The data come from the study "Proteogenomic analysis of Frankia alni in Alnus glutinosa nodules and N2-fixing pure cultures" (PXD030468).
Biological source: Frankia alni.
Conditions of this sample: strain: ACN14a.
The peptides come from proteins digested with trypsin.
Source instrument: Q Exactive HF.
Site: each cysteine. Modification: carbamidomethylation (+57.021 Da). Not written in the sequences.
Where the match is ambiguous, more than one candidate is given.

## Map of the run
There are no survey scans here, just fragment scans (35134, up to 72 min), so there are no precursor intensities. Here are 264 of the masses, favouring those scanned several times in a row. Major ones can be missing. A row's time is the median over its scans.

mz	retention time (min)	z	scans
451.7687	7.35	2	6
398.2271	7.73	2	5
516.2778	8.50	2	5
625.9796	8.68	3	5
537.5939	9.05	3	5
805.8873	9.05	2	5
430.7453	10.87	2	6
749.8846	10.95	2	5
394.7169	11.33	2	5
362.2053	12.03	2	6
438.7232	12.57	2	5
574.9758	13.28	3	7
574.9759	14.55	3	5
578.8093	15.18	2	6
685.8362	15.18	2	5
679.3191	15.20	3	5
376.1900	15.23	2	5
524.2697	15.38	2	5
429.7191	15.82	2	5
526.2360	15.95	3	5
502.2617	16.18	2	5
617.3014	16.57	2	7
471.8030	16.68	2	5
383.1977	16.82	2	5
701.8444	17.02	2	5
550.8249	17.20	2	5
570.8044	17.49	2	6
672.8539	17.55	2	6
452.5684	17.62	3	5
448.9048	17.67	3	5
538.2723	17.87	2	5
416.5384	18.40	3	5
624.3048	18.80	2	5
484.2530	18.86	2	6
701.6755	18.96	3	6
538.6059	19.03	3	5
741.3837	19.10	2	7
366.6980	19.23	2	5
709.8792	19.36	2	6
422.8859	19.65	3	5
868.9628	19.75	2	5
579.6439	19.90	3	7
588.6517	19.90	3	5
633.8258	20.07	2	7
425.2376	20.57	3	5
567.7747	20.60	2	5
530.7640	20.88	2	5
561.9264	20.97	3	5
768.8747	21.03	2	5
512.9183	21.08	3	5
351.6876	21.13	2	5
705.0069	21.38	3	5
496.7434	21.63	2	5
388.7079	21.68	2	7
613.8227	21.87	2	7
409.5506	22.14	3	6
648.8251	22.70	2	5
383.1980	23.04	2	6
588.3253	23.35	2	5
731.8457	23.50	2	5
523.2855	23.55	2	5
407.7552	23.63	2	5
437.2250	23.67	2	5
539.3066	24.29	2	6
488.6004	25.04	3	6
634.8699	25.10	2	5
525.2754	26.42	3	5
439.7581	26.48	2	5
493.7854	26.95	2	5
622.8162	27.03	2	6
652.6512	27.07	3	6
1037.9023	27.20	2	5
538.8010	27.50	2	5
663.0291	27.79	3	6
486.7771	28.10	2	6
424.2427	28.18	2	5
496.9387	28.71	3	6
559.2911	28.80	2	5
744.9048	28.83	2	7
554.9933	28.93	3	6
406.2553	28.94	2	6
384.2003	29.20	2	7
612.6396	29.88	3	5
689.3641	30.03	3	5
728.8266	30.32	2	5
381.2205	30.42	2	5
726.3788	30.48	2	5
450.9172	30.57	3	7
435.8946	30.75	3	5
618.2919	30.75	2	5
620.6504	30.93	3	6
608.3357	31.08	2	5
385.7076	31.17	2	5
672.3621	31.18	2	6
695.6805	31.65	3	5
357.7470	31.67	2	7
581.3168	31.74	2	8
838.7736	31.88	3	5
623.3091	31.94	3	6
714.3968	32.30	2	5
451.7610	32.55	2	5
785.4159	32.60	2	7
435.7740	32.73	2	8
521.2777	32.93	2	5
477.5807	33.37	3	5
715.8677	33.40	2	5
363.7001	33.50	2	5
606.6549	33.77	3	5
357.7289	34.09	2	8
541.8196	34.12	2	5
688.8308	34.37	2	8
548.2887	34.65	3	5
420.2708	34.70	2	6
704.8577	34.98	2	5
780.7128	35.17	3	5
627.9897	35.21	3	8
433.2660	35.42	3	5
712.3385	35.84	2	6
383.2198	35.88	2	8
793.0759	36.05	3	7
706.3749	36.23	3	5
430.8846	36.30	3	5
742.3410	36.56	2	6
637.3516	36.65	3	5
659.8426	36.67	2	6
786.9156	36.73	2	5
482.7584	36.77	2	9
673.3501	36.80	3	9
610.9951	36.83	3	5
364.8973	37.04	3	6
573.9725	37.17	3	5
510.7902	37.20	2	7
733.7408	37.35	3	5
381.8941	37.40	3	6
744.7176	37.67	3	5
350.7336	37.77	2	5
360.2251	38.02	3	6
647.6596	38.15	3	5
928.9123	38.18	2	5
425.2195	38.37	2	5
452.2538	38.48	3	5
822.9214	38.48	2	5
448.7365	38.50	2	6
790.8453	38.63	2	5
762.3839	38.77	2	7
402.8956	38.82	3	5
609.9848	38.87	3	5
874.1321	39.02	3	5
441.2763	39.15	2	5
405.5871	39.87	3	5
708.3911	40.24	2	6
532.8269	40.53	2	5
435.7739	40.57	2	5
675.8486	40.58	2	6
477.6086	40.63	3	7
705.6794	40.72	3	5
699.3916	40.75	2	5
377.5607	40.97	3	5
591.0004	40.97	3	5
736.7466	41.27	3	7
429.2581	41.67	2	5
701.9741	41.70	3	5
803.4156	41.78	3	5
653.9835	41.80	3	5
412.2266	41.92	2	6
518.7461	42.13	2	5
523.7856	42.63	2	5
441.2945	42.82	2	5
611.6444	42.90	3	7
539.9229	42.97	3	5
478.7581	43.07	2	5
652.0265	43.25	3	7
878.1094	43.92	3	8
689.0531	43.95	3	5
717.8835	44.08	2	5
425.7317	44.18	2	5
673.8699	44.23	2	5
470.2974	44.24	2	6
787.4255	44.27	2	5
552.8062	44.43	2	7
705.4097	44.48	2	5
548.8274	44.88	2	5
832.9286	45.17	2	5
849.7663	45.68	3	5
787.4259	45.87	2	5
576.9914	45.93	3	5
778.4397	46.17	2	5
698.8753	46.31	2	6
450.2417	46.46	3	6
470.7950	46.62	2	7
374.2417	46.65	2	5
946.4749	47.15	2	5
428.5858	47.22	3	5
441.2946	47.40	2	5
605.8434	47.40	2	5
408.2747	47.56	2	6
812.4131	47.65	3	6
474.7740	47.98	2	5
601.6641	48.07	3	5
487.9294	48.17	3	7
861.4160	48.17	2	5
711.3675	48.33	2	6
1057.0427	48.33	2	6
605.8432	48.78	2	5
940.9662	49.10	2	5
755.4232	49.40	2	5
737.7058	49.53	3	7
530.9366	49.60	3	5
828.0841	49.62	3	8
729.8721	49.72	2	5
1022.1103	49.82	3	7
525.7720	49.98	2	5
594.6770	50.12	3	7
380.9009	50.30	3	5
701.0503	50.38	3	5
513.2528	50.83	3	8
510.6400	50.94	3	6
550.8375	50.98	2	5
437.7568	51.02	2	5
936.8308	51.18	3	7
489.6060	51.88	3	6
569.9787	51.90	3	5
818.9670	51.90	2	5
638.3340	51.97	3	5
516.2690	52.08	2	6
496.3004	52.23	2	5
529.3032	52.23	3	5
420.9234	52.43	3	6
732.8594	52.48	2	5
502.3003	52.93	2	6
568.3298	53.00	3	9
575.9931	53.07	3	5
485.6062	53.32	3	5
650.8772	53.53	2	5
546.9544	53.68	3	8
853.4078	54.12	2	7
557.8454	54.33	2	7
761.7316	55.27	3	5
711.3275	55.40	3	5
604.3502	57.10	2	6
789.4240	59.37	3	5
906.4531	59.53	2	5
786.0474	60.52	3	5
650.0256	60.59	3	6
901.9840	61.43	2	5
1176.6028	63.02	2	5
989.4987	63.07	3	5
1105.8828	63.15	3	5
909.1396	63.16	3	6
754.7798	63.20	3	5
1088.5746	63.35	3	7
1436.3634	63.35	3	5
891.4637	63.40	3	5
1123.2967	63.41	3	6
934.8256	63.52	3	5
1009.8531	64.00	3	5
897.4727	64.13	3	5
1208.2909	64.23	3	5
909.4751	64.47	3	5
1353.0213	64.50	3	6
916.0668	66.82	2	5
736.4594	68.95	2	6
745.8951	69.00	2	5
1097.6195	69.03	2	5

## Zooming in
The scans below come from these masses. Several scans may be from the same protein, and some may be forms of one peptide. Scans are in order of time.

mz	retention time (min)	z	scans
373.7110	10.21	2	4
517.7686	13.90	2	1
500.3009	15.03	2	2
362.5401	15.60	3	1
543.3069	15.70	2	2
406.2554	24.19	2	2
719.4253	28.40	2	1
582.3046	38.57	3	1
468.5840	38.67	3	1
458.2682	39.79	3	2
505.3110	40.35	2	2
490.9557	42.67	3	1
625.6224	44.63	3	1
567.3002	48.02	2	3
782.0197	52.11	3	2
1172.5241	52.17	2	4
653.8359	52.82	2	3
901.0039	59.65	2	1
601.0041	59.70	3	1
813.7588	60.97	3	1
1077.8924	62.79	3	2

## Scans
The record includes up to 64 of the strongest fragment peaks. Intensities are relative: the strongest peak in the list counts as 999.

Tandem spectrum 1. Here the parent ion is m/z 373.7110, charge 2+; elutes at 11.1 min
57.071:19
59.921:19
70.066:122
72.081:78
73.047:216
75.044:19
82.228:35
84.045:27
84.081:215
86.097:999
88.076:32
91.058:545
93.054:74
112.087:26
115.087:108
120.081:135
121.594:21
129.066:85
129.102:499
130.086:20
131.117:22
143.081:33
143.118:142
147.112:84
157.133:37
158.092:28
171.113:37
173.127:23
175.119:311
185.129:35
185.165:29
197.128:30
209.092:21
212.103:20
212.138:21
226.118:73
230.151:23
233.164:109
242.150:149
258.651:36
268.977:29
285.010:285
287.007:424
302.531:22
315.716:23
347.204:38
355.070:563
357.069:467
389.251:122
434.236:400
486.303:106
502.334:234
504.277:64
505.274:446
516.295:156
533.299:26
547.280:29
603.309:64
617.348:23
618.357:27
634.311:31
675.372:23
Interpreted peaks:
y1: 175.12
y3: 347.20
y4: 434.24
y5: 505.27
y6: 618.36
y7: 675.37
b2: 129.07
b3: 242.15
y1-NH3: 158.09
L/I immonium: 86.10
R-NH3 immonium: 112.09
Proposed peptide: AGLASTAR [almost certain]
Protein: Enoyl-[acyl-carrier-protein] reductase [NADH] (NADH-dependent enoyl-ACP reductase) (FRAAL4522, Q0RH69)

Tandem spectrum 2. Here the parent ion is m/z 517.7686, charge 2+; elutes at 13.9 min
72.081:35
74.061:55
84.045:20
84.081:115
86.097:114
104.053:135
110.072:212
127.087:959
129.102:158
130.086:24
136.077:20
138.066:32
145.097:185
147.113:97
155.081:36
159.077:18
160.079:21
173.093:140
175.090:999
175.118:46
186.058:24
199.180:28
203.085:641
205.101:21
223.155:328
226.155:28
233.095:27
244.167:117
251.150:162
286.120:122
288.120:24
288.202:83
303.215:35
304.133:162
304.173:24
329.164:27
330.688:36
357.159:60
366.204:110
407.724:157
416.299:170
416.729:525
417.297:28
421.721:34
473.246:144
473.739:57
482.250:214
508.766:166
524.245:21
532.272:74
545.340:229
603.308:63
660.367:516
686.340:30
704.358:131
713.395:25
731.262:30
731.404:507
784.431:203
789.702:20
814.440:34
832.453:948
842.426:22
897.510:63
Interpreted peaks:
y1: 147.11
y2: 303.22
y3: 416.30
y4: 545.34
y5: 660.37
y5++: 330.69
y6: 731.40
y6++: 366.20
y7: 832.45
y7++: 416.73
y8++: 482.25
b2: 203.09
b3: 304.13
y1-H2O: 129.10
y1-NH3: 130.09
y6-H2O: 713.40
y7-H2O: 814.44
y7-H2O++: 407.72
y8-H2O++: 473.25
y8-NH3++: 473.74
b3-H2O: 286.12
b4-H2O: 357.16
a2: 175.09
prec-H2O++: 508.77
int(TA-CO): 145.10
int(TA-H2O): 155.08
int(TA): 173.09
int(MT-CO): 205.10
int(MT): 233.10
int(TAD): 288.12
T immonium: 74.06
E-H2O immonium: 84.05
K-NH3 immonium: 84.08
L/I immonium: 86.10
M immonium: 104.05
Proposed peptide: AMTADEIRK [almost certain]
Protein: Large ribosomal subunit protein uL10 (rplJ, Q0RRT3)

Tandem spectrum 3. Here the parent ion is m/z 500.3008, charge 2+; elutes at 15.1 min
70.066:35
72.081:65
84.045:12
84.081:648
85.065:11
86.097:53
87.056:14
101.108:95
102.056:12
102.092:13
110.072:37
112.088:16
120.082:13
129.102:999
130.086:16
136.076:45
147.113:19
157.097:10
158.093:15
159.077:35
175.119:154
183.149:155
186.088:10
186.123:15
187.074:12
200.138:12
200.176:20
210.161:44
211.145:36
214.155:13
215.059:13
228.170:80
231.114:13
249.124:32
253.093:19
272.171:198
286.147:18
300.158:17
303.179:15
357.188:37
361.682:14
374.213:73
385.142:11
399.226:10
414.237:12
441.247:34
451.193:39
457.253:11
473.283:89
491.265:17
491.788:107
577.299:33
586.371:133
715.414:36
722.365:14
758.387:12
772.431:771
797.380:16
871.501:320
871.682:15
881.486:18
Interpreted peaks:
y1: 175.12
y2: 303.18
y3: 374.21
y4: 473.28
y5: 586.37
y6: 715.41
y7: 772.43
y8: 871.50
b2: 228.17
b4: 414.24
y1-NH3: 158.09
y2-NH3: 286.15
y3-NH3: 357.19
b2-H2O: 210.16
b2-NH3: 211.15
a1: 101.11
a2: 200.18
prec-NH3++: 491.79
int(VG-CO): 129.10
int(VG): 157.10
int(GE-CO): 159.08
int(GE): 187.07
int(GEL): 300.16
int(VGEL): 399.23
V immonium: 72.08
E-H2O immonium: 84.05
K-NH3 immonium: 84.08
L/I immonium: 86.10
E immonium: 102.06
R-NH3 immonium: 112.09
Proposed peptide: KVGELVAQR [almost certain]
Protein: Large ribosomal subunit protein uL18 (rplR, Q0RRQ5)

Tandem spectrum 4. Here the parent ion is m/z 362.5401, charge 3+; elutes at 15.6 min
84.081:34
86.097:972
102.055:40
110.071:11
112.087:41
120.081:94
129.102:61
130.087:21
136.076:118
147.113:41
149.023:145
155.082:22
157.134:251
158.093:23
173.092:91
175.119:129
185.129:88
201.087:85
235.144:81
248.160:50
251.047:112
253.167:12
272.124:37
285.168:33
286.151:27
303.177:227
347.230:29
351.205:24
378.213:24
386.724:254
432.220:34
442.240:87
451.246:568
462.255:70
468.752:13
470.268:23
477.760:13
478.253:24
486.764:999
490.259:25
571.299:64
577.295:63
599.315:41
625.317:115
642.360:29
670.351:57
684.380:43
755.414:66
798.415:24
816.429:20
Interpreted peaks:
y1: 175.12
y2: 303.18
y3: 432.22
y5++: 351.21
y6++: 386.72
y7++: 451.25
y8++: 486.76
b2: 185.13
y1-NH3: 158.09
y2-H2O: 285.17
y2-NH3: 286.15
y4-NH3: 571.30
y5-NH3: 684.38
y6-NH3: 755.41
y6-NH3++: 378.21
y7-H2O++: 442.24
y8-H2O++: 477.76
y8-NH3++: 478.25
a2: 157.13
int(AE-CO): 173.09
int(AE): 201.09
int(AEA): 272.12
int(EALR): 470.27
L/I immonium: 86.10
E immonium: 102.06
R-NH3 immonium: 112.09
Proposed peptide: LAEALREQR [almost certain]
Protein: Large ribosomal subunit protein uL10 (rplJ, Q0RRT3)

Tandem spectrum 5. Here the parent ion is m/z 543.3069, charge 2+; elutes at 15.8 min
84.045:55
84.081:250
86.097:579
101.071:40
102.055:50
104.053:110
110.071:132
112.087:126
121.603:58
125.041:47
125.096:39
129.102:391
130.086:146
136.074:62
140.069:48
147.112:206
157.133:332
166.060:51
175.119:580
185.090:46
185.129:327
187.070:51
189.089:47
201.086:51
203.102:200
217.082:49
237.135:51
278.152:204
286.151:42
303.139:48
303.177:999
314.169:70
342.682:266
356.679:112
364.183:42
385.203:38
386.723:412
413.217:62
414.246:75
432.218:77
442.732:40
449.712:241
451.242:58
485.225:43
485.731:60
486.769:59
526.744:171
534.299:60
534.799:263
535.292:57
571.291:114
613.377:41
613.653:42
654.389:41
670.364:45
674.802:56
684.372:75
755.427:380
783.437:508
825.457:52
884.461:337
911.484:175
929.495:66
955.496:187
The same neutral mass as scan 4, at another charge and at about the same time. Recurring here: scan 4's b2, y1, y2, y3, y6++, y7++ and y8++.
Interpreted peaks:
y1: 175.12
y2: 303.18
y3: 432.22
y6++: 386.72
y7++: 451.24
y8++: 486.77
b2: 185.13
b3: 314.17
b4: 385.20
b6: 654.39
b7: 783.44
b8: 911.48
y2-NH3: 286.15
y4-NH3: 571.29
y5-NH3: 684.37
y6-NH3: 755.43
y7-NH3: 884.46
y7-NH3++: 442.73
y8-NH3: 955.50
a2: 157.13
prec-H2O++: 534.30
prec-NH3++: 534.80
int(AE): 201.09
E-H2O immonium: 84.05
L/I immonium: 86.10
Q immonium: 101.07
E immonium: 102.06
R-NH3 immonium: 112.09
Proposed peptide: LAEALREQR [almost certain]
Protein: Large ribosomal subunit protein uL10 (rplJ, Q0RRT3)

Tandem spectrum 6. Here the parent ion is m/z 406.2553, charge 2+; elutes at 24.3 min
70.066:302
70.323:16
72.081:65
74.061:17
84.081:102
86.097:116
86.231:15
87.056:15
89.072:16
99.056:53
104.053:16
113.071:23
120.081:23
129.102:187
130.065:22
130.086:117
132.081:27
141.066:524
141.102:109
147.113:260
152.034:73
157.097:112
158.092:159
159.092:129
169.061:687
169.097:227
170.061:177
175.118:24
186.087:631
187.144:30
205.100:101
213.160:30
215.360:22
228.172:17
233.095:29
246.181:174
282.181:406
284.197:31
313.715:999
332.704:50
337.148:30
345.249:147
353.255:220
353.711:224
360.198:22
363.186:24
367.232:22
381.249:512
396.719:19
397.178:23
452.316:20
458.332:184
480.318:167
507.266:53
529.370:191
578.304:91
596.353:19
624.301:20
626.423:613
Interpreted peaks:
y1: 147.11
y2: 246.18
y3: 345.25
y4: 458.33
y5: 529.37
y6: 626.42
y6++: 313.72
b2: 186.09
y1-H2O: 129.10
y1-NH3: 130.09
y2-H2O: 228.17
b2-NH3: 169.06
b4-NH3: 337.15
a2: 158.09
int(PA-CO): 141.10
int(PA): 169.10
int(LV): 213.16
int(PAL): 282.18
int(ALV): 284.20
int(PALV): 381.25
int(PALVV): 480.32
P immonium: 70.07
V immonium: 72.08
K-NH3 immonium: 84.08
L/I immonium: 86.10
N immonium: 87.06
Proposed peptide: ANPALVVK [almost certain]
Protein: Large ribosomal subunit protein uL10 (rplJ, Q0RRT3)

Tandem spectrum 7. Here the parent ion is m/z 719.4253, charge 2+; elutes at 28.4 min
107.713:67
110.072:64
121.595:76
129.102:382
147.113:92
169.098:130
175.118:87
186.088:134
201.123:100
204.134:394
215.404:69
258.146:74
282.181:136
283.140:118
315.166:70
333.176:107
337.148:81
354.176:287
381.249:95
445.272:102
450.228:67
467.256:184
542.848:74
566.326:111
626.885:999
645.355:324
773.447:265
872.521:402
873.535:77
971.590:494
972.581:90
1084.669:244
Against scan 6, the neutral mass is about 626.34 Da heavier. Recurring here: scan 6's b2 and y1. Shifted by that mass, divided by the ion's charge: that scan's y2 to 872.52 (y9 here), y3 to 971.59 (y10 here), y4 to 1084.67 (y11 here), y6++ to 626.89 (y13++ here).
Interpreted peaks:
y1: 147.11
y2: 204.13
y3: 333.18
y7: 645.36
y8: 773.45
y9: 872.52
y10: 971.59
y11: 1084.67
y13++: 626.89
b2: 186.09
b3: 283.14
b4: 354.18
b5: 467.26
b6: 566.33
y1-H2O: 129.10
y3-H2O: 315.17
b4-NH3: 337.15
b5-NH3: 450.23
b10-H2O++: 445.27
int(PA): 169.10
int(PAL): 282.18
int(PALV): 381.25
Proposed peptide: ANPALVVKGGVVEGK [almost certain]
Protein: Large ribosomal subunit protein uL10 (rplJ, Q0RRT3)

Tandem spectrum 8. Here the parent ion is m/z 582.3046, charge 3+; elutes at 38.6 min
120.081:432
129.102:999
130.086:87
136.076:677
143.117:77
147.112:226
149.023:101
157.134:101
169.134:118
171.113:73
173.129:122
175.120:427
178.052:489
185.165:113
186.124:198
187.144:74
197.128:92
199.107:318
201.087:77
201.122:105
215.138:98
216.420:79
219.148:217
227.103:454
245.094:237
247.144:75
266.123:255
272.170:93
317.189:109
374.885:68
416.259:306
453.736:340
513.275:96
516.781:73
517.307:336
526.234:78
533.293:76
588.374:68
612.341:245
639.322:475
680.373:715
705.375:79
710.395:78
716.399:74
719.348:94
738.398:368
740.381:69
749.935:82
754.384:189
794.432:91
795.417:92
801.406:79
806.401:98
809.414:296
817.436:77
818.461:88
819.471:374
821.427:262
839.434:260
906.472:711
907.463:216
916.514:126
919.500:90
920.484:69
Interpreted peaks:
y1: 175.12
y3: 317.19
y4: 416.26
y5: 517.31
y6: 680.37
y7: 809.41
y8: 906.47
y8++: 453.74
y13++: 740.38
b3: 266.12
b5: 526.23
b6: 639.32
b7: 738.40
b8: 839.43
b8-H2O: 821.43
a7: 710.40
int(VA-CO): 143.12
int(VA): 171.11
int(VT-CO): 173.13
int(TP): 199.11
int(VT): 201.12
int(PE): 227.10
Y immonium: 136.08
Proposed peptide: GAHPYLVTPEYTVAAR [almost certain]
Protein: Luciferase-like domain-containing protein (FRAAL3709, Q0RJG0)

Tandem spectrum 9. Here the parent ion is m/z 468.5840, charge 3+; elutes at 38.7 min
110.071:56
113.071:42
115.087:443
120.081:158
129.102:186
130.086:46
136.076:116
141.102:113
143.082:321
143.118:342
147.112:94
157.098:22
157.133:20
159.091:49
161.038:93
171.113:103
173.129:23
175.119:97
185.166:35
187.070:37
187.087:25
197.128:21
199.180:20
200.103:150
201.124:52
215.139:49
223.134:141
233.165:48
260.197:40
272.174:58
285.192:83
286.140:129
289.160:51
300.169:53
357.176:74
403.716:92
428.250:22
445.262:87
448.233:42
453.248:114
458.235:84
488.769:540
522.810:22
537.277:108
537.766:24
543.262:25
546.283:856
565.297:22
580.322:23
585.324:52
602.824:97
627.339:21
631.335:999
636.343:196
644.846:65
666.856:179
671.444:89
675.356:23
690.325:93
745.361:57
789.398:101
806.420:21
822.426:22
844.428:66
Interpreted peaks:
y1: 175.12
y3: 289.16
y4: 445.26
y4++: 223.13
y7: 806.42
y7++: 403.72
y8++: 453.25
y9++: 488.77
y10++: 546.28
y11++: 602.82
y12++: 631.34
y13++: 666.86
b2: 143.08
b3: 200.10
y5-NH3: 543.26
y6-NH3: 690.33
y7-NH3: 789.40
y10-H2O++: 537.28
y10-NH3++: 537.77
a2: 115.09
int(GI-CO): 143.12
int(GI): 171.11
int(DA): 187.07
int(GID): 286.14
int(AGID): 357.18
F immonium: 120.08
Proposed peptide: AAGIDAVVFDRGGR [almost certain]
Protein: Large ribosomal subunit protein uL18 (rplR, Q0RRQ5)

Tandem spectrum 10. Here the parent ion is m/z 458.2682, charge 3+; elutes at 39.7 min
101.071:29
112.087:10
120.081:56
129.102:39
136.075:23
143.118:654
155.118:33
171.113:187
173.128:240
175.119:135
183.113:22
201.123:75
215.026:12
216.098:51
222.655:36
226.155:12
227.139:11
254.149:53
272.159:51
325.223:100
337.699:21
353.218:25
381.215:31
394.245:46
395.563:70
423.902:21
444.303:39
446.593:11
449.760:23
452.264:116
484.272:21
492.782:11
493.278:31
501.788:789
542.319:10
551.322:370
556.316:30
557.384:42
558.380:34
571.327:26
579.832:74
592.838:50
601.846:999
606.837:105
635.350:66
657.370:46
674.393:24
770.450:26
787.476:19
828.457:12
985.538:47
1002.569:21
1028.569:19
Interpreted peaks:
y1: 175.12
y3: 444.30
y3++: 222.66
y5: 674.39
y5++: 337.70
y6: 787.48
y6++: 394.25
y8: 1002.57
y8++: 501.79
y9++: 551.32
y10++: 601.85
b2: 171.11
b3: 272.16
y4-NH3: 556.32
y5-NH3: 657.37
y6-NH3: 770.45
y7-NH3++: 449.76
y8-NH3: 985.54
y8-H2O++: 492.78
y8-NH3++: 493.28
y9-H2O++: 542.32
y10-H2O++: 592.84
b3-H2O: 254.15
b4-H2O: 353.22
a2: 143.12
prec-H2O+++: 452.26
int(TV-CO): 173.13
int(TV-H2O): 183.11
int(TV): 201.12
int(SQ): 216.10
Q immonium: 101.07
R-NH3 immonium: 112.09
Proposed peptide: GLTVSQLTELRR [almost certain]
Protein: Large ribosomal subunit protein uL10 (rplJ, Q0RRT3)

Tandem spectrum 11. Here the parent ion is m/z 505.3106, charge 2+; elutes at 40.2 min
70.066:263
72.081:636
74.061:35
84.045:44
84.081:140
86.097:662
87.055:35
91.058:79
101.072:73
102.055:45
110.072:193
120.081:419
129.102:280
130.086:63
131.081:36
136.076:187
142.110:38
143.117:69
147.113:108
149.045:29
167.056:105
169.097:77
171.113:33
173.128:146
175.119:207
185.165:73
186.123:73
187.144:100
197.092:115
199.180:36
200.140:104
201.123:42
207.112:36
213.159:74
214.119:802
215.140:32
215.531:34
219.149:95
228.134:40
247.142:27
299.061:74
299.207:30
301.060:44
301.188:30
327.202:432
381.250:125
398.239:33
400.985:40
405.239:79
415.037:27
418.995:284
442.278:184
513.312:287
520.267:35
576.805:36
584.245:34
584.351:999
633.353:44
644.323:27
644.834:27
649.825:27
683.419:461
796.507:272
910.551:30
Interpreted peaks:
y1: 175.12
y4: 442.28
y5: 513.31
y6: 584.35
y7: 683.42
y8: 796.51
y9: 910.55
b2: 214.12
b3: 327.20
b2-NH3: 197.09
a2: 186.12
a3: 299.21
int(VA-CO): 143.12
int(VA): 171.11
int(LV-CO): 185.17
int(NL-CO): 200.14
int(LV): 213.16
int(NL): 228.13
int(NLVA): 398.24
P immonium: 70.07
V immonium: 72.08
L/I immonium: 86.10
N immonium: 87.06
Proposed peptide: VNLVAAGPLR [almost certain]
Protein: Enoyl-[acyl-carrier-protein] reductase [NADH] (NADH-dependent enoyl-ACP reductase) (FRAAL4522, Q0RH69)

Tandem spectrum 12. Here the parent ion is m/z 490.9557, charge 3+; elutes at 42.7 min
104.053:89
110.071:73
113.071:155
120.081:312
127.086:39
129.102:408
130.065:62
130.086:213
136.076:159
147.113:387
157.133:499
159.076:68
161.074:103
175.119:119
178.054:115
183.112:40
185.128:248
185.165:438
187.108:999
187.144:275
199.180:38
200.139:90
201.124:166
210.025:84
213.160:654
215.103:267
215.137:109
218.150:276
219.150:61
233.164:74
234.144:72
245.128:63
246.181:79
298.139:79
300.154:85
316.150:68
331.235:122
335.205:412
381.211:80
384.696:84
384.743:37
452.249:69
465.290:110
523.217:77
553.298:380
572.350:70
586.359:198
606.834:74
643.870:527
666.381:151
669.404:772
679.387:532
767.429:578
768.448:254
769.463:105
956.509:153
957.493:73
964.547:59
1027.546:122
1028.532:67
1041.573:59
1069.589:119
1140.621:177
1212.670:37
Interpreted peaks:
y1: 147.11
y2: 218.15
y3: 331.24
y8++: 465.29
y10++: 586.36
y11++: 643.87
y12++: 679.39
b2: 185.13
b3: 300.15
b9: 1027.55
b10: 1140.62
y1-H2O: 129.10
y1-NH3: 130.09
y2-H2O: 200.14
y2-NH3: 201.12
b7-NH3++: 384.70
a2: 157.13
Proposed peptide: LADLESREILLAK [almost certain]
Protein: Large ribosomal subunit protein uL10 (rplJ, Q0RRT3)

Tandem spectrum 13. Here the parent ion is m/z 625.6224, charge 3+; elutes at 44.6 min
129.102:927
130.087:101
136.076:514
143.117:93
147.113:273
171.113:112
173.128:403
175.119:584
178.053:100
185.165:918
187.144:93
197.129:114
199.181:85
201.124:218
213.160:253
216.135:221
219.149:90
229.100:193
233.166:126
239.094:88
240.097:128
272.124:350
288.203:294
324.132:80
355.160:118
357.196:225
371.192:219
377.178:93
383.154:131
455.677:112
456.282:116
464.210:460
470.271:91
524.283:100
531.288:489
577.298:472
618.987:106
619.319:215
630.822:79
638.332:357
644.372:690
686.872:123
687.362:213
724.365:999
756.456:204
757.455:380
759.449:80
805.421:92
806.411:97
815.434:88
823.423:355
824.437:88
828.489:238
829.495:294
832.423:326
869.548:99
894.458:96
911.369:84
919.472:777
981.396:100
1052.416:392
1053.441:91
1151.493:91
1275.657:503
Interpreted peaks:
y1: 175.12
y3: 377.18
y4: 464.21
y5: 577.30
y6: 724.37
y7: 823.42
y8: 894.46
b3: 324.13
b9++: 455.68
b10: 981.40
b11: 1052.42
b12: 1151.49
y7-H2O: 805.42
y7-NH3: 806.41
int(VGD): 272.12
Proposed peptide: EGHADEVGDAAVFLSSDR [almost certain]
Protein: Short-chain dehydrogenase (FRAAL5011, Q0RFU0)

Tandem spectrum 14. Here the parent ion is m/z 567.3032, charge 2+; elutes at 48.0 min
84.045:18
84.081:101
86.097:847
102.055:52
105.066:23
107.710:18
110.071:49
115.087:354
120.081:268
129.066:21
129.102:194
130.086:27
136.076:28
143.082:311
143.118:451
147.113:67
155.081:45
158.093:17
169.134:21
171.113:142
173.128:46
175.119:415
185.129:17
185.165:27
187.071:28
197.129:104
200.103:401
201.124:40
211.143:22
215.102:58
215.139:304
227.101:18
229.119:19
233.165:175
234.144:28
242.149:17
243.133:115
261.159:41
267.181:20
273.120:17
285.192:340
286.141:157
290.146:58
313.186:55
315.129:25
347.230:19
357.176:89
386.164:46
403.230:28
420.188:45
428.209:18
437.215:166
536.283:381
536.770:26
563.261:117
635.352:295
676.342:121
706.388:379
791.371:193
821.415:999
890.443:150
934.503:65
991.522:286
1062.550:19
Relative to scan 9, this peptide measures about 270.14 Da lighter. Shared peaks include that scan's b2, b3 and y1. Shifted by that mass: that scan's y7 to 536.28 (y4 here).
Interpreted peaks:
y1: 175.12
y2: 290.15
y3: 437.22
y4: 536.28
y5: 635.35
y6: 706.39
y7: 821.42
y8: 934.50
y9: 991.52
y10: 1062.55
b2: 143.08
b3: 200.10
b4: 313.19
y1-NH3: 158.09
y2-NH3: 273.12
y3-NH3: 420.19
a2: 115.09
a4: 285.19
int(AG): 129.07
int(GI-CO): 143.12
int(GI): 171.11
int(DA): 187.07
int(ID-CO): 201.12
int(ID): 229.12
int(AGI): 242.15
int(GID): 286.14
int(AGID): 357.18
L/I immonium: 86.10
F immonium: 120.08
Proposed peptide: AAGIDAVVFDR [almost certain]
Protein: Large ribosomal subunit protein uL18 (rplR, Q0RRQ5)

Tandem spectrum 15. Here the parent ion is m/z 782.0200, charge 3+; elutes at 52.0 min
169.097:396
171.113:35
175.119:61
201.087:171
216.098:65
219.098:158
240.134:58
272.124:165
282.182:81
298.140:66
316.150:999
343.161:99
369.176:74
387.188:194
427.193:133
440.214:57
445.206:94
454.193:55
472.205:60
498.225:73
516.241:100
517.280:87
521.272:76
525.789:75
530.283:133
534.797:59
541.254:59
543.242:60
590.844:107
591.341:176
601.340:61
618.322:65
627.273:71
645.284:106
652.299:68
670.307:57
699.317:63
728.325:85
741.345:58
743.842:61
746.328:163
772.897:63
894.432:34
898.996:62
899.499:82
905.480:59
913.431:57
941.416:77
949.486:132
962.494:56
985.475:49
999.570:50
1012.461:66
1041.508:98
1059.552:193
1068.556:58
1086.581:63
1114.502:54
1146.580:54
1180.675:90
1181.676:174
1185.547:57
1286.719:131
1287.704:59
Interpreted peaks:
y2: 219.10
y3: 316.15
y4: 387.19
b5: 445.21
b6: 516.24
b7: 645.28
b8: 746.33
b12: 1114.50
b13: 1185.55
y2-H2O: 201.09
y3-H2O: 298.14
y4-H2O: 369.18
b5-H2O: 427.19
b7-H2O: 627.27
b8-H2O: 728.33
int(PAA): 240.13
int(AAE): 272.12
int(AAEA): 343.16
int(PAAEA): 440.21
Proposed peptide: ASQSAAETPAAEATEAAEAAEAPAE [highly likely]
Protein: Large ribosomal subunit protein uL10 (rplJ, Q0RRT3)

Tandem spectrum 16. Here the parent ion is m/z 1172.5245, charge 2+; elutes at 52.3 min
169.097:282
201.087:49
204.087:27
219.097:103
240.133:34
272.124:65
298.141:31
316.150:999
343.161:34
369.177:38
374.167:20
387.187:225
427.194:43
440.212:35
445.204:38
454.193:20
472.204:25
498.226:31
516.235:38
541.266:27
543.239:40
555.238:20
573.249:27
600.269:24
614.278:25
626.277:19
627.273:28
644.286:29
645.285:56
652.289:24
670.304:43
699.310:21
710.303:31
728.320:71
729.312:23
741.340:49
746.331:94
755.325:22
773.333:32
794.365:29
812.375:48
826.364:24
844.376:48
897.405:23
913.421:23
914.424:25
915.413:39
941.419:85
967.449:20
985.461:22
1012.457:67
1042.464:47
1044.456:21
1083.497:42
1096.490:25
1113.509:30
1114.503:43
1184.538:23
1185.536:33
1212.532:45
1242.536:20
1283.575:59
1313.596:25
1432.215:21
The same neutral mass as scan 15, in a different charge state and at about the same time. The peaks in common include that scan's b5, b7, b8, b12, b13, y2, y3 and y4.
Interpreted peaks:
y2: 219.10
y3: 316.15
y4: 387.19
b4: 374.17
b5: 445.20
b7: 645.29
b8: 746.33
b10: 914.42
b11: 985.46
b12: 1114.50
b13: 1185.54
y2-H2O: 201.09
y3-H2O: 298.14
y4-H2O: 369.18
y13-H2O: 1212.53
b5-H2O: 427.19
b6-H2O: 498.23
b7-H2O: 627.27
b8-H2O: 728.32
b9-NH3: 826.36
b11-H2O: 967.45
b12-H2O: 1096.49
int(PA): 169.10
int(PAA): 240.13
int(AAE): 272.12
int(AAEA): 343.16
int(PAAEA): 440.21
Proposed peptide: ASQSAAETPAAEATEAAEAAEAPAE [almost certain]
Protein: Large ribosomal subunit protein uL10 (rplJ, Q0RRT3)

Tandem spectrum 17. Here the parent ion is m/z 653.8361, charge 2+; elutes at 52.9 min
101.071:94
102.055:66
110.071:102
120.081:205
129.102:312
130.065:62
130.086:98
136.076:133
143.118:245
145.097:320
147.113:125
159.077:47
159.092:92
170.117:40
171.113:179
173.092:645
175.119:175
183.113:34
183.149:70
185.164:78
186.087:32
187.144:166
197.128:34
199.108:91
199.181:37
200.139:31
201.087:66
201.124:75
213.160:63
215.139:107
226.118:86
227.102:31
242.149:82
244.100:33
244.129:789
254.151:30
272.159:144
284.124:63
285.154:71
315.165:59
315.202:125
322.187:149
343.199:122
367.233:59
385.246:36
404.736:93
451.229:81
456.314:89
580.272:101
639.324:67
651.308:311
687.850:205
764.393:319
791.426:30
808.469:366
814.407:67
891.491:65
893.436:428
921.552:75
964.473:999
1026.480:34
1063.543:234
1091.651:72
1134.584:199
Interpreted peaks:
y1: 175.12
y2: 322.19
y3: 451.23
y4: 580.27
y5: 651.31
y6: 764.39
y7: 893.44
y8: 964.47
y9: 1063.54
y10: 1134.58
b2: 173.09
b3: 244.13
b4: 343.20
b3-H2O: 226.12
a2: 145.10
a4: 315.20
int(AV-CO): 143.12
int(AV): 171.11
int(AE): 201.09
int(AAV): 242.15
E immonium: 102.06
F immonium: 120.08
Proposed peptide: TAAVAEIAEEFR [almost certain]
Protein: Large ribosomal subunit protein uL10 (rplJ, Q0RRT3)

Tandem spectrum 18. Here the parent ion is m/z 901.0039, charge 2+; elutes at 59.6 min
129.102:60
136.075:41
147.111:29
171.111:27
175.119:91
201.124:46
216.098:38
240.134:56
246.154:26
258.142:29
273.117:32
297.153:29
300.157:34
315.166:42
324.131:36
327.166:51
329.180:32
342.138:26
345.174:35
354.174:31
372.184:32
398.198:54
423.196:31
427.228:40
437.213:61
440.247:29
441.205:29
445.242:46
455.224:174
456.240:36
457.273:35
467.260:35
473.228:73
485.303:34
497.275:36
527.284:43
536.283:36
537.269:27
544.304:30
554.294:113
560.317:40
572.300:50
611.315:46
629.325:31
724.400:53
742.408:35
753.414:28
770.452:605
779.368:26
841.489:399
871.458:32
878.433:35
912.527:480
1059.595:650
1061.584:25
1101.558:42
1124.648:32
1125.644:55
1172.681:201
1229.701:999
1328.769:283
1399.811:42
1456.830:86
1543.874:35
Interpreted peaks:
y1: 175.12
y2: 246.15
y5: 560.32
y7: 770.45
y8: 841.49
y9: 912.53
y10: 1059.60
y11: 1172.68
y12: 1229.70
y13: 1328.77
y14: 1399.81
y15: 1456.83
y16: 1543.87
b3: 258.14
b4: 345.17
b7: 572.30
b8: 629.33
b9: 742.41
b3-H2O: 240.13
b4-H2O: 327.17
b6-H2O: 455.22
b7-H2O: 554.29
b8-H2O: 611.32
b9-H2O: 724.40
b10-H2O: 871.46
int(AV): 171.11
int(SL): 201.12
int(SQ): 216.10
int(SQV-H2O): 297.15
int(SQV): 315.17
int(LSQ): 329.18
Proposed peptide: GSLSGAVGLFAAPLSQVAR [almost certain]
Protein: Large ribosomal subunit protein uL10 (rplJ, Q0RRT3)

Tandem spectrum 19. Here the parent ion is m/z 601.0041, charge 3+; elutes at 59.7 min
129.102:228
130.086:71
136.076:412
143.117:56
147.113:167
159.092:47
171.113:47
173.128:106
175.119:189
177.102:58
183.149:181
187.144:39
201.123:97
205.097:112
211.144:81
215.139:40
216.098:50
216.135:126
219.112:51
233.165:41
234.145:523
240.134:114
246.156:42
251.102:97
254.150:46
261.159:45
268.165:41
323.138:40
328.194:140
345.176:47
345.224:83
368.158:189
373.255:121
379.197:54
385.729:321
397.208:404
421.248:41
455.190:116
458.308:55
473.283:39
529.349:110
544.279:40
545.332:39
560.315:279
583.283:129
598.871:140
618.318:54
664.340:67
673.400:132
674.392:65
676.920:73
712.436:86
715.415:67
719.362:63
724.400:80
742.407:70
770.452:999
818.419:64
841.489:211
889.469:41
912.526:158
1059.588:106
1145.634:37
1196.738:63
Same neutral mass as scan 18, in a different charge state and at about the same time. Shared peaks include scan 18's b9, y1, y2, y5, y7, y8, y9 and y10.
Interpreted peaks:
y1: 175.12
y2: 246.16
y3: 345.22
y4: 473.28
y5: 560.32
y6: 673.40
y7: 770.45
y7++: 385.73
y8: 841.49
y8++: 421.25
y9: 912.53
y10: 1059.59
b4: 345.18
b9: 742.41
y3-NH3: 328.19
b3-H2O: 240.13
b9-H2O: 724.40
int(SGA): 216.10
Proposed peptide: GSLSGAVGLFAAPLSQVAR [almost certain]
Protein: Large ribosomal subunit protein uL10 (rplJ, Q0RRT3)

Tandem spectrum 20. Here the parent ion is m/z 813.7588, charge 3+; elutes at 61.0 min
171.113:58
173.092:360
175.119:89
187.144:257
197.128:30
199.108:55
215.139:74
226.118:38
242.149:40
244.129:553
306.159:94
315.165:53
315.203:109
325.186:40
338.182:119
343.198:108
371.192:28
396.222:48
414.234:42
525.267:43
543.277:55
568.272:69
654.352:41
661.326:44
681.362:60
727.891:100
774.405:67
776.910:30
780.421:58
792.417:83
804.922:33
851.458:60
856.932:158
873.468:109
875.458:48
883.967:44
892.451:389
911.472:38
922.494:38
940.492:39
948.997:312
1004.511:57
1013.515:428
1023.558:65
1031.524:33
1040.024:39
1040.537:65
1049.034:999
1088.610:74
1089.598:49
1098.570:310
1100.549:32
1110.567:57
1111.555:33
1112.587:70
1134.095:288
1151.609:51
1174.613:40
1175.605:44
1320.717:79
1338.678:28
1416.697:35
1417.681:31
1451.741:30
Compared with scan 17, the neutral mass is about 1132.60 Da heavier. Recurring here: scan 17's b2, b3, b4 and y1.
Interpreted peaks:
y1: 175.12
y2: 338.18
y4: 568.27
y5: 681.36
y6: 780.42
y7: 851.46
y8: 922.49
y9: 1023.56
y11: 1151.61
y12++: 654.35
y13++: 727.89
y14++: 792.42
y15++: 856.93
y16++: 892.45
y17++: 949.00
y18++: 1013.52
y19++: 1049.03
y20++: 1098.57
y21++: 1134.10
b2: 173.09
b3: 244.13
b4: 343.20
b5: 414.23
b6: 543.28
b14: 1416.70
y18-H2O++: 1004.51
y19-H2O++: 1040.02
b3-H2O: 226.12
b4-H2O: 325.19
b5-H2O: 396.22
b6-H2O: 525.27
a4: 315.20
int(AV): 171.11
int(AAV): 242.15
int(ATAA): 315.17
int(AVAE): 371.19
Proposed peptide: TAAVAEIAEEFRGATAAVLTEYR [almost certain]
Protein: Large ribosomal subunit protein uL10 (rplJ, Q0RRT3)
Likely co-fragmented peptide: TIGGETLTLTLEVAQHIGDNTVR/3 at m/z 813.43, with b2 215.14, y6 661.33, y7 774.41, y8 911.47, y10 1110.57, y12 1338.68

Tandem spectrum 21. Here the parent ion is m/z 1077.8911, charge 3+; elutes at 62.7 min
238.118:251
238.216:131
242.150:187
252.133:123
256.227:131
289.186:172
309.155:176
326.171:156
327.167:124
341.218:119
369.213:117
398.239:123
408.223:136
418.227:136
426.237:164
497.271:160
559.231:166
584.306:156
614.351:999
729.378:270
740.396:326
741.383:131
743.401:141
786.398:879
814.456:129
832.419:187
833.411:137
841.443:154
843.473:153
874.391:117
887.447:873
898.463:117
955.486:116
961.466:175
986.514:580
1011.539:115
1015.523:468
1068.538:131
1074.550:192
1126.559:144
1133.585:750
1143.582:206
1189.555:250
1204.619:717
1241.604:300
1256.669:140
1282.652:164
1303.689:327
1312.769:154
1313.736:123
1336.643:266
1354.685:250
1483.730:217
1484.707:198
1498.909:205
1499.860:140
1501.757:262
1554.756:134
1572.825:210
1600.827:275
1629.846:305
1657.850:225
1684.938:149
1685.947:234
Interpreted peaks:
y3: 289.19
y4: 418.23
y6: 614.35
y7: 729.38
y8: 786.40
y9: 887.45
y10: 986.51
y11: 1133.59
y12: 1204.62
y13: 1303.69
y16: 1572.83
y17: 1629.85
b6: 584.31
b8: 740.40
b9: 841.44
b10: 898.46
b11: 1011.54
b13: 1241.60
b14: 1354.69
b15: 1501.76
b16: 1600.83
b17: 1657.85
b15-H2O: 1483.73
int(AVA): 242.15
int(PVE): 326.17
int(GPTA): 327.17
int(PTAV): 369.21
Proposed peptide: IAAEQAGVTGLDDLFVGPTAVAFVTGDPVEAAK picked at isotope +2 [almost certain]
Protein: Large ribosomal subunit protein uL10 (rplJ, Q0RRT3)

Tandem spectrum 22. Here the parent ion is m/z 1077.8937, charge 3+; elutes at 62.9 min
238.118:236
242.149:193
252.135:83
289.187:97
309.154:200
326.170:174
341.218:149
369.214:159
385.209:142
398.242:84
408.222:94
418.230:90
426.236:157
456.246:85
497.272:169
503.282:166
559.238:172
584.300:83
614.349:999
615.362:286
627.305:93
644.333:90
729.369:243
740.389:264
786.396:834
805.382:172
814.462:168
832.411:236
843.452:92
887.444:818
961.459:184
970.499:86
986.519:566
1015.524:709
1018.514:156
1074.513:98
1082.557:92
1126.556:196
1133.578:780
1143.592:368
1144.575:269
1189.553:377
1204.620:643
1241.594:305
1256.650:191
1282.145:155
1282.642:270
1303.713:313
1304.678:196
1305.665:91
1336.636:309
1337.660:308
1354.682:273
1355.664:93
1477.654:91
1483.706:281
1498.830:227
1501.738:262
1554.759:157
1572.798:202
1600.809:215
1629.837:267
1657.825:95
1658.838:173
Interpreted peaks:
y3: 289.19
y4: 418.23
y6: 614.35
y7: 729.37
y8: 786.40
y9: 887.44
y10: 986.52
y11: 1133.58
y12: 1204.62
y16: 1572.80
y17: 1629.84
b4: 385.21
b6: 584.30
b8: 740.39
b12: 1126.56
b13: 1241.59
b14: 1354.68
b15: 1501.74
b16: 1600.81
b17: 1657.83
b14-NH3: 1337.66
int(AVA): 242.15
int(PVE): 326.17
int(PTAV): 369.21
b17 iso1: 1658.84
Proposed peptide: IAAEQAGVTGLDDLFVGPTAVAFVTGDPVEAAK picked at isotope +2 [almost certain]
Protein: Large ribosomal subunit protein uL10 (rplJ, Q0RRT3)

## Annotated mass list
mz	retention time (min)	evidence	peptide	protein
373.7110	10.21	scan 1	AGLASTAR	Enoyl-[acyl-carrier-protein] reductase [NADH] (NADH-dependent enoyl-ACP reductase) (Q0RH69)
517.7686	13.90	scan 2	AMTADEIRK	rplJ
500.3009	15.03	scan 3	KVGELVAQR	rplR
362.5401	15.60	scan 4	LAEALREQR	rplJ
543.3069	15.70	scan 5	LAEALREQR	rplJ
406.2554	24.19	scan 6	ANPALVVK	rplJ
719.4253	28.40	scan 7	ANPALVVKGGVVEGK	rplJ
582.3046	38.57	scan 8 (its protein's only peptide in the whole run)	GAHPYLVTPEYTVAAR	Luciferase-like domain-containing protein (Q0RJG0) (rests on one peptide)
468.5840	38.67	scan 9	AAGIDAVVFDRGGR	rplR
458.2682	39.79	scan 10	GLTVSQLTELRR	rplJ
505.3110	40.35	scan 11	VNLVAAGPLR	Enoyl-[acyl-carrier-protein] reductase [NADH] (NADH-dependent enoyl-ACP reductase) (Q0RH69)
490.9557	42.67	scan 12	LADLESREILLAK	rplJ
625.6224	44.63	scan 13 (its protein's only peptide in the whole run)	EGHADEVGDAAVFLSSDR	Short-chain dehydrogenase (Q0RFU0) (rests on one peptide)
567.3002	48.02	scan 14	AAGIDAVVFDR	rplR
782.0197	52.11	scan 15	ASQSAAETPAAEATEAAEAAEAPAE	rplJ
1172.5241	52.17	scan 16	ASQSAAETPAAEATEAAEAAEAPAE	rplJ
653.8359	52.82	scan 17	TAAVAEIAEEFR	rplJ
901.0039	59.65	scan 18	GSLSGAVGLFAAPLSQVAR	rplJ
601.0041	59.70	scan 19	GSLSGAVGLFAAPLSQVAR	rplJ
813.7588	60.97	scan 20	TAAVAEIAEEFRGATAAVLTEYR	rplJ
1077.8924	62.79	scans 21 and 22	IAAEQAGVTGLDDLFVGPTAVAFVTGDPVEAAK picked at isotope +2	rplJ

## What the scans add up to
- Scans 1 and 11: 2 peptides of Enoyl-[acyl-carrier-protein] reductase [NADH] (NADH-dependent enoyl-ACP reductase) (FRAAL4522, Q0RH69). These scans cover residues 129-136 and 149-158 of its 222 residues.
- Scans 2, 4, 5, 6, 7, 10, 12, 15, 16, 17, 18, 19, 20, 21 and 22: 11 peptides of Large ribosomal subunit protein uL10 (rplJ, Q0RRT3). These scans cover residues 7-41, 59-91, 99-135 and 142-194 of its 194 residues.
- Scans 3, 9 and 14: 3 peptides of Large ribosomal subunit protein uL18 (rplR, Q0RRQ5). These scans cover residues 55-63 and 66-79 of its 99 residues.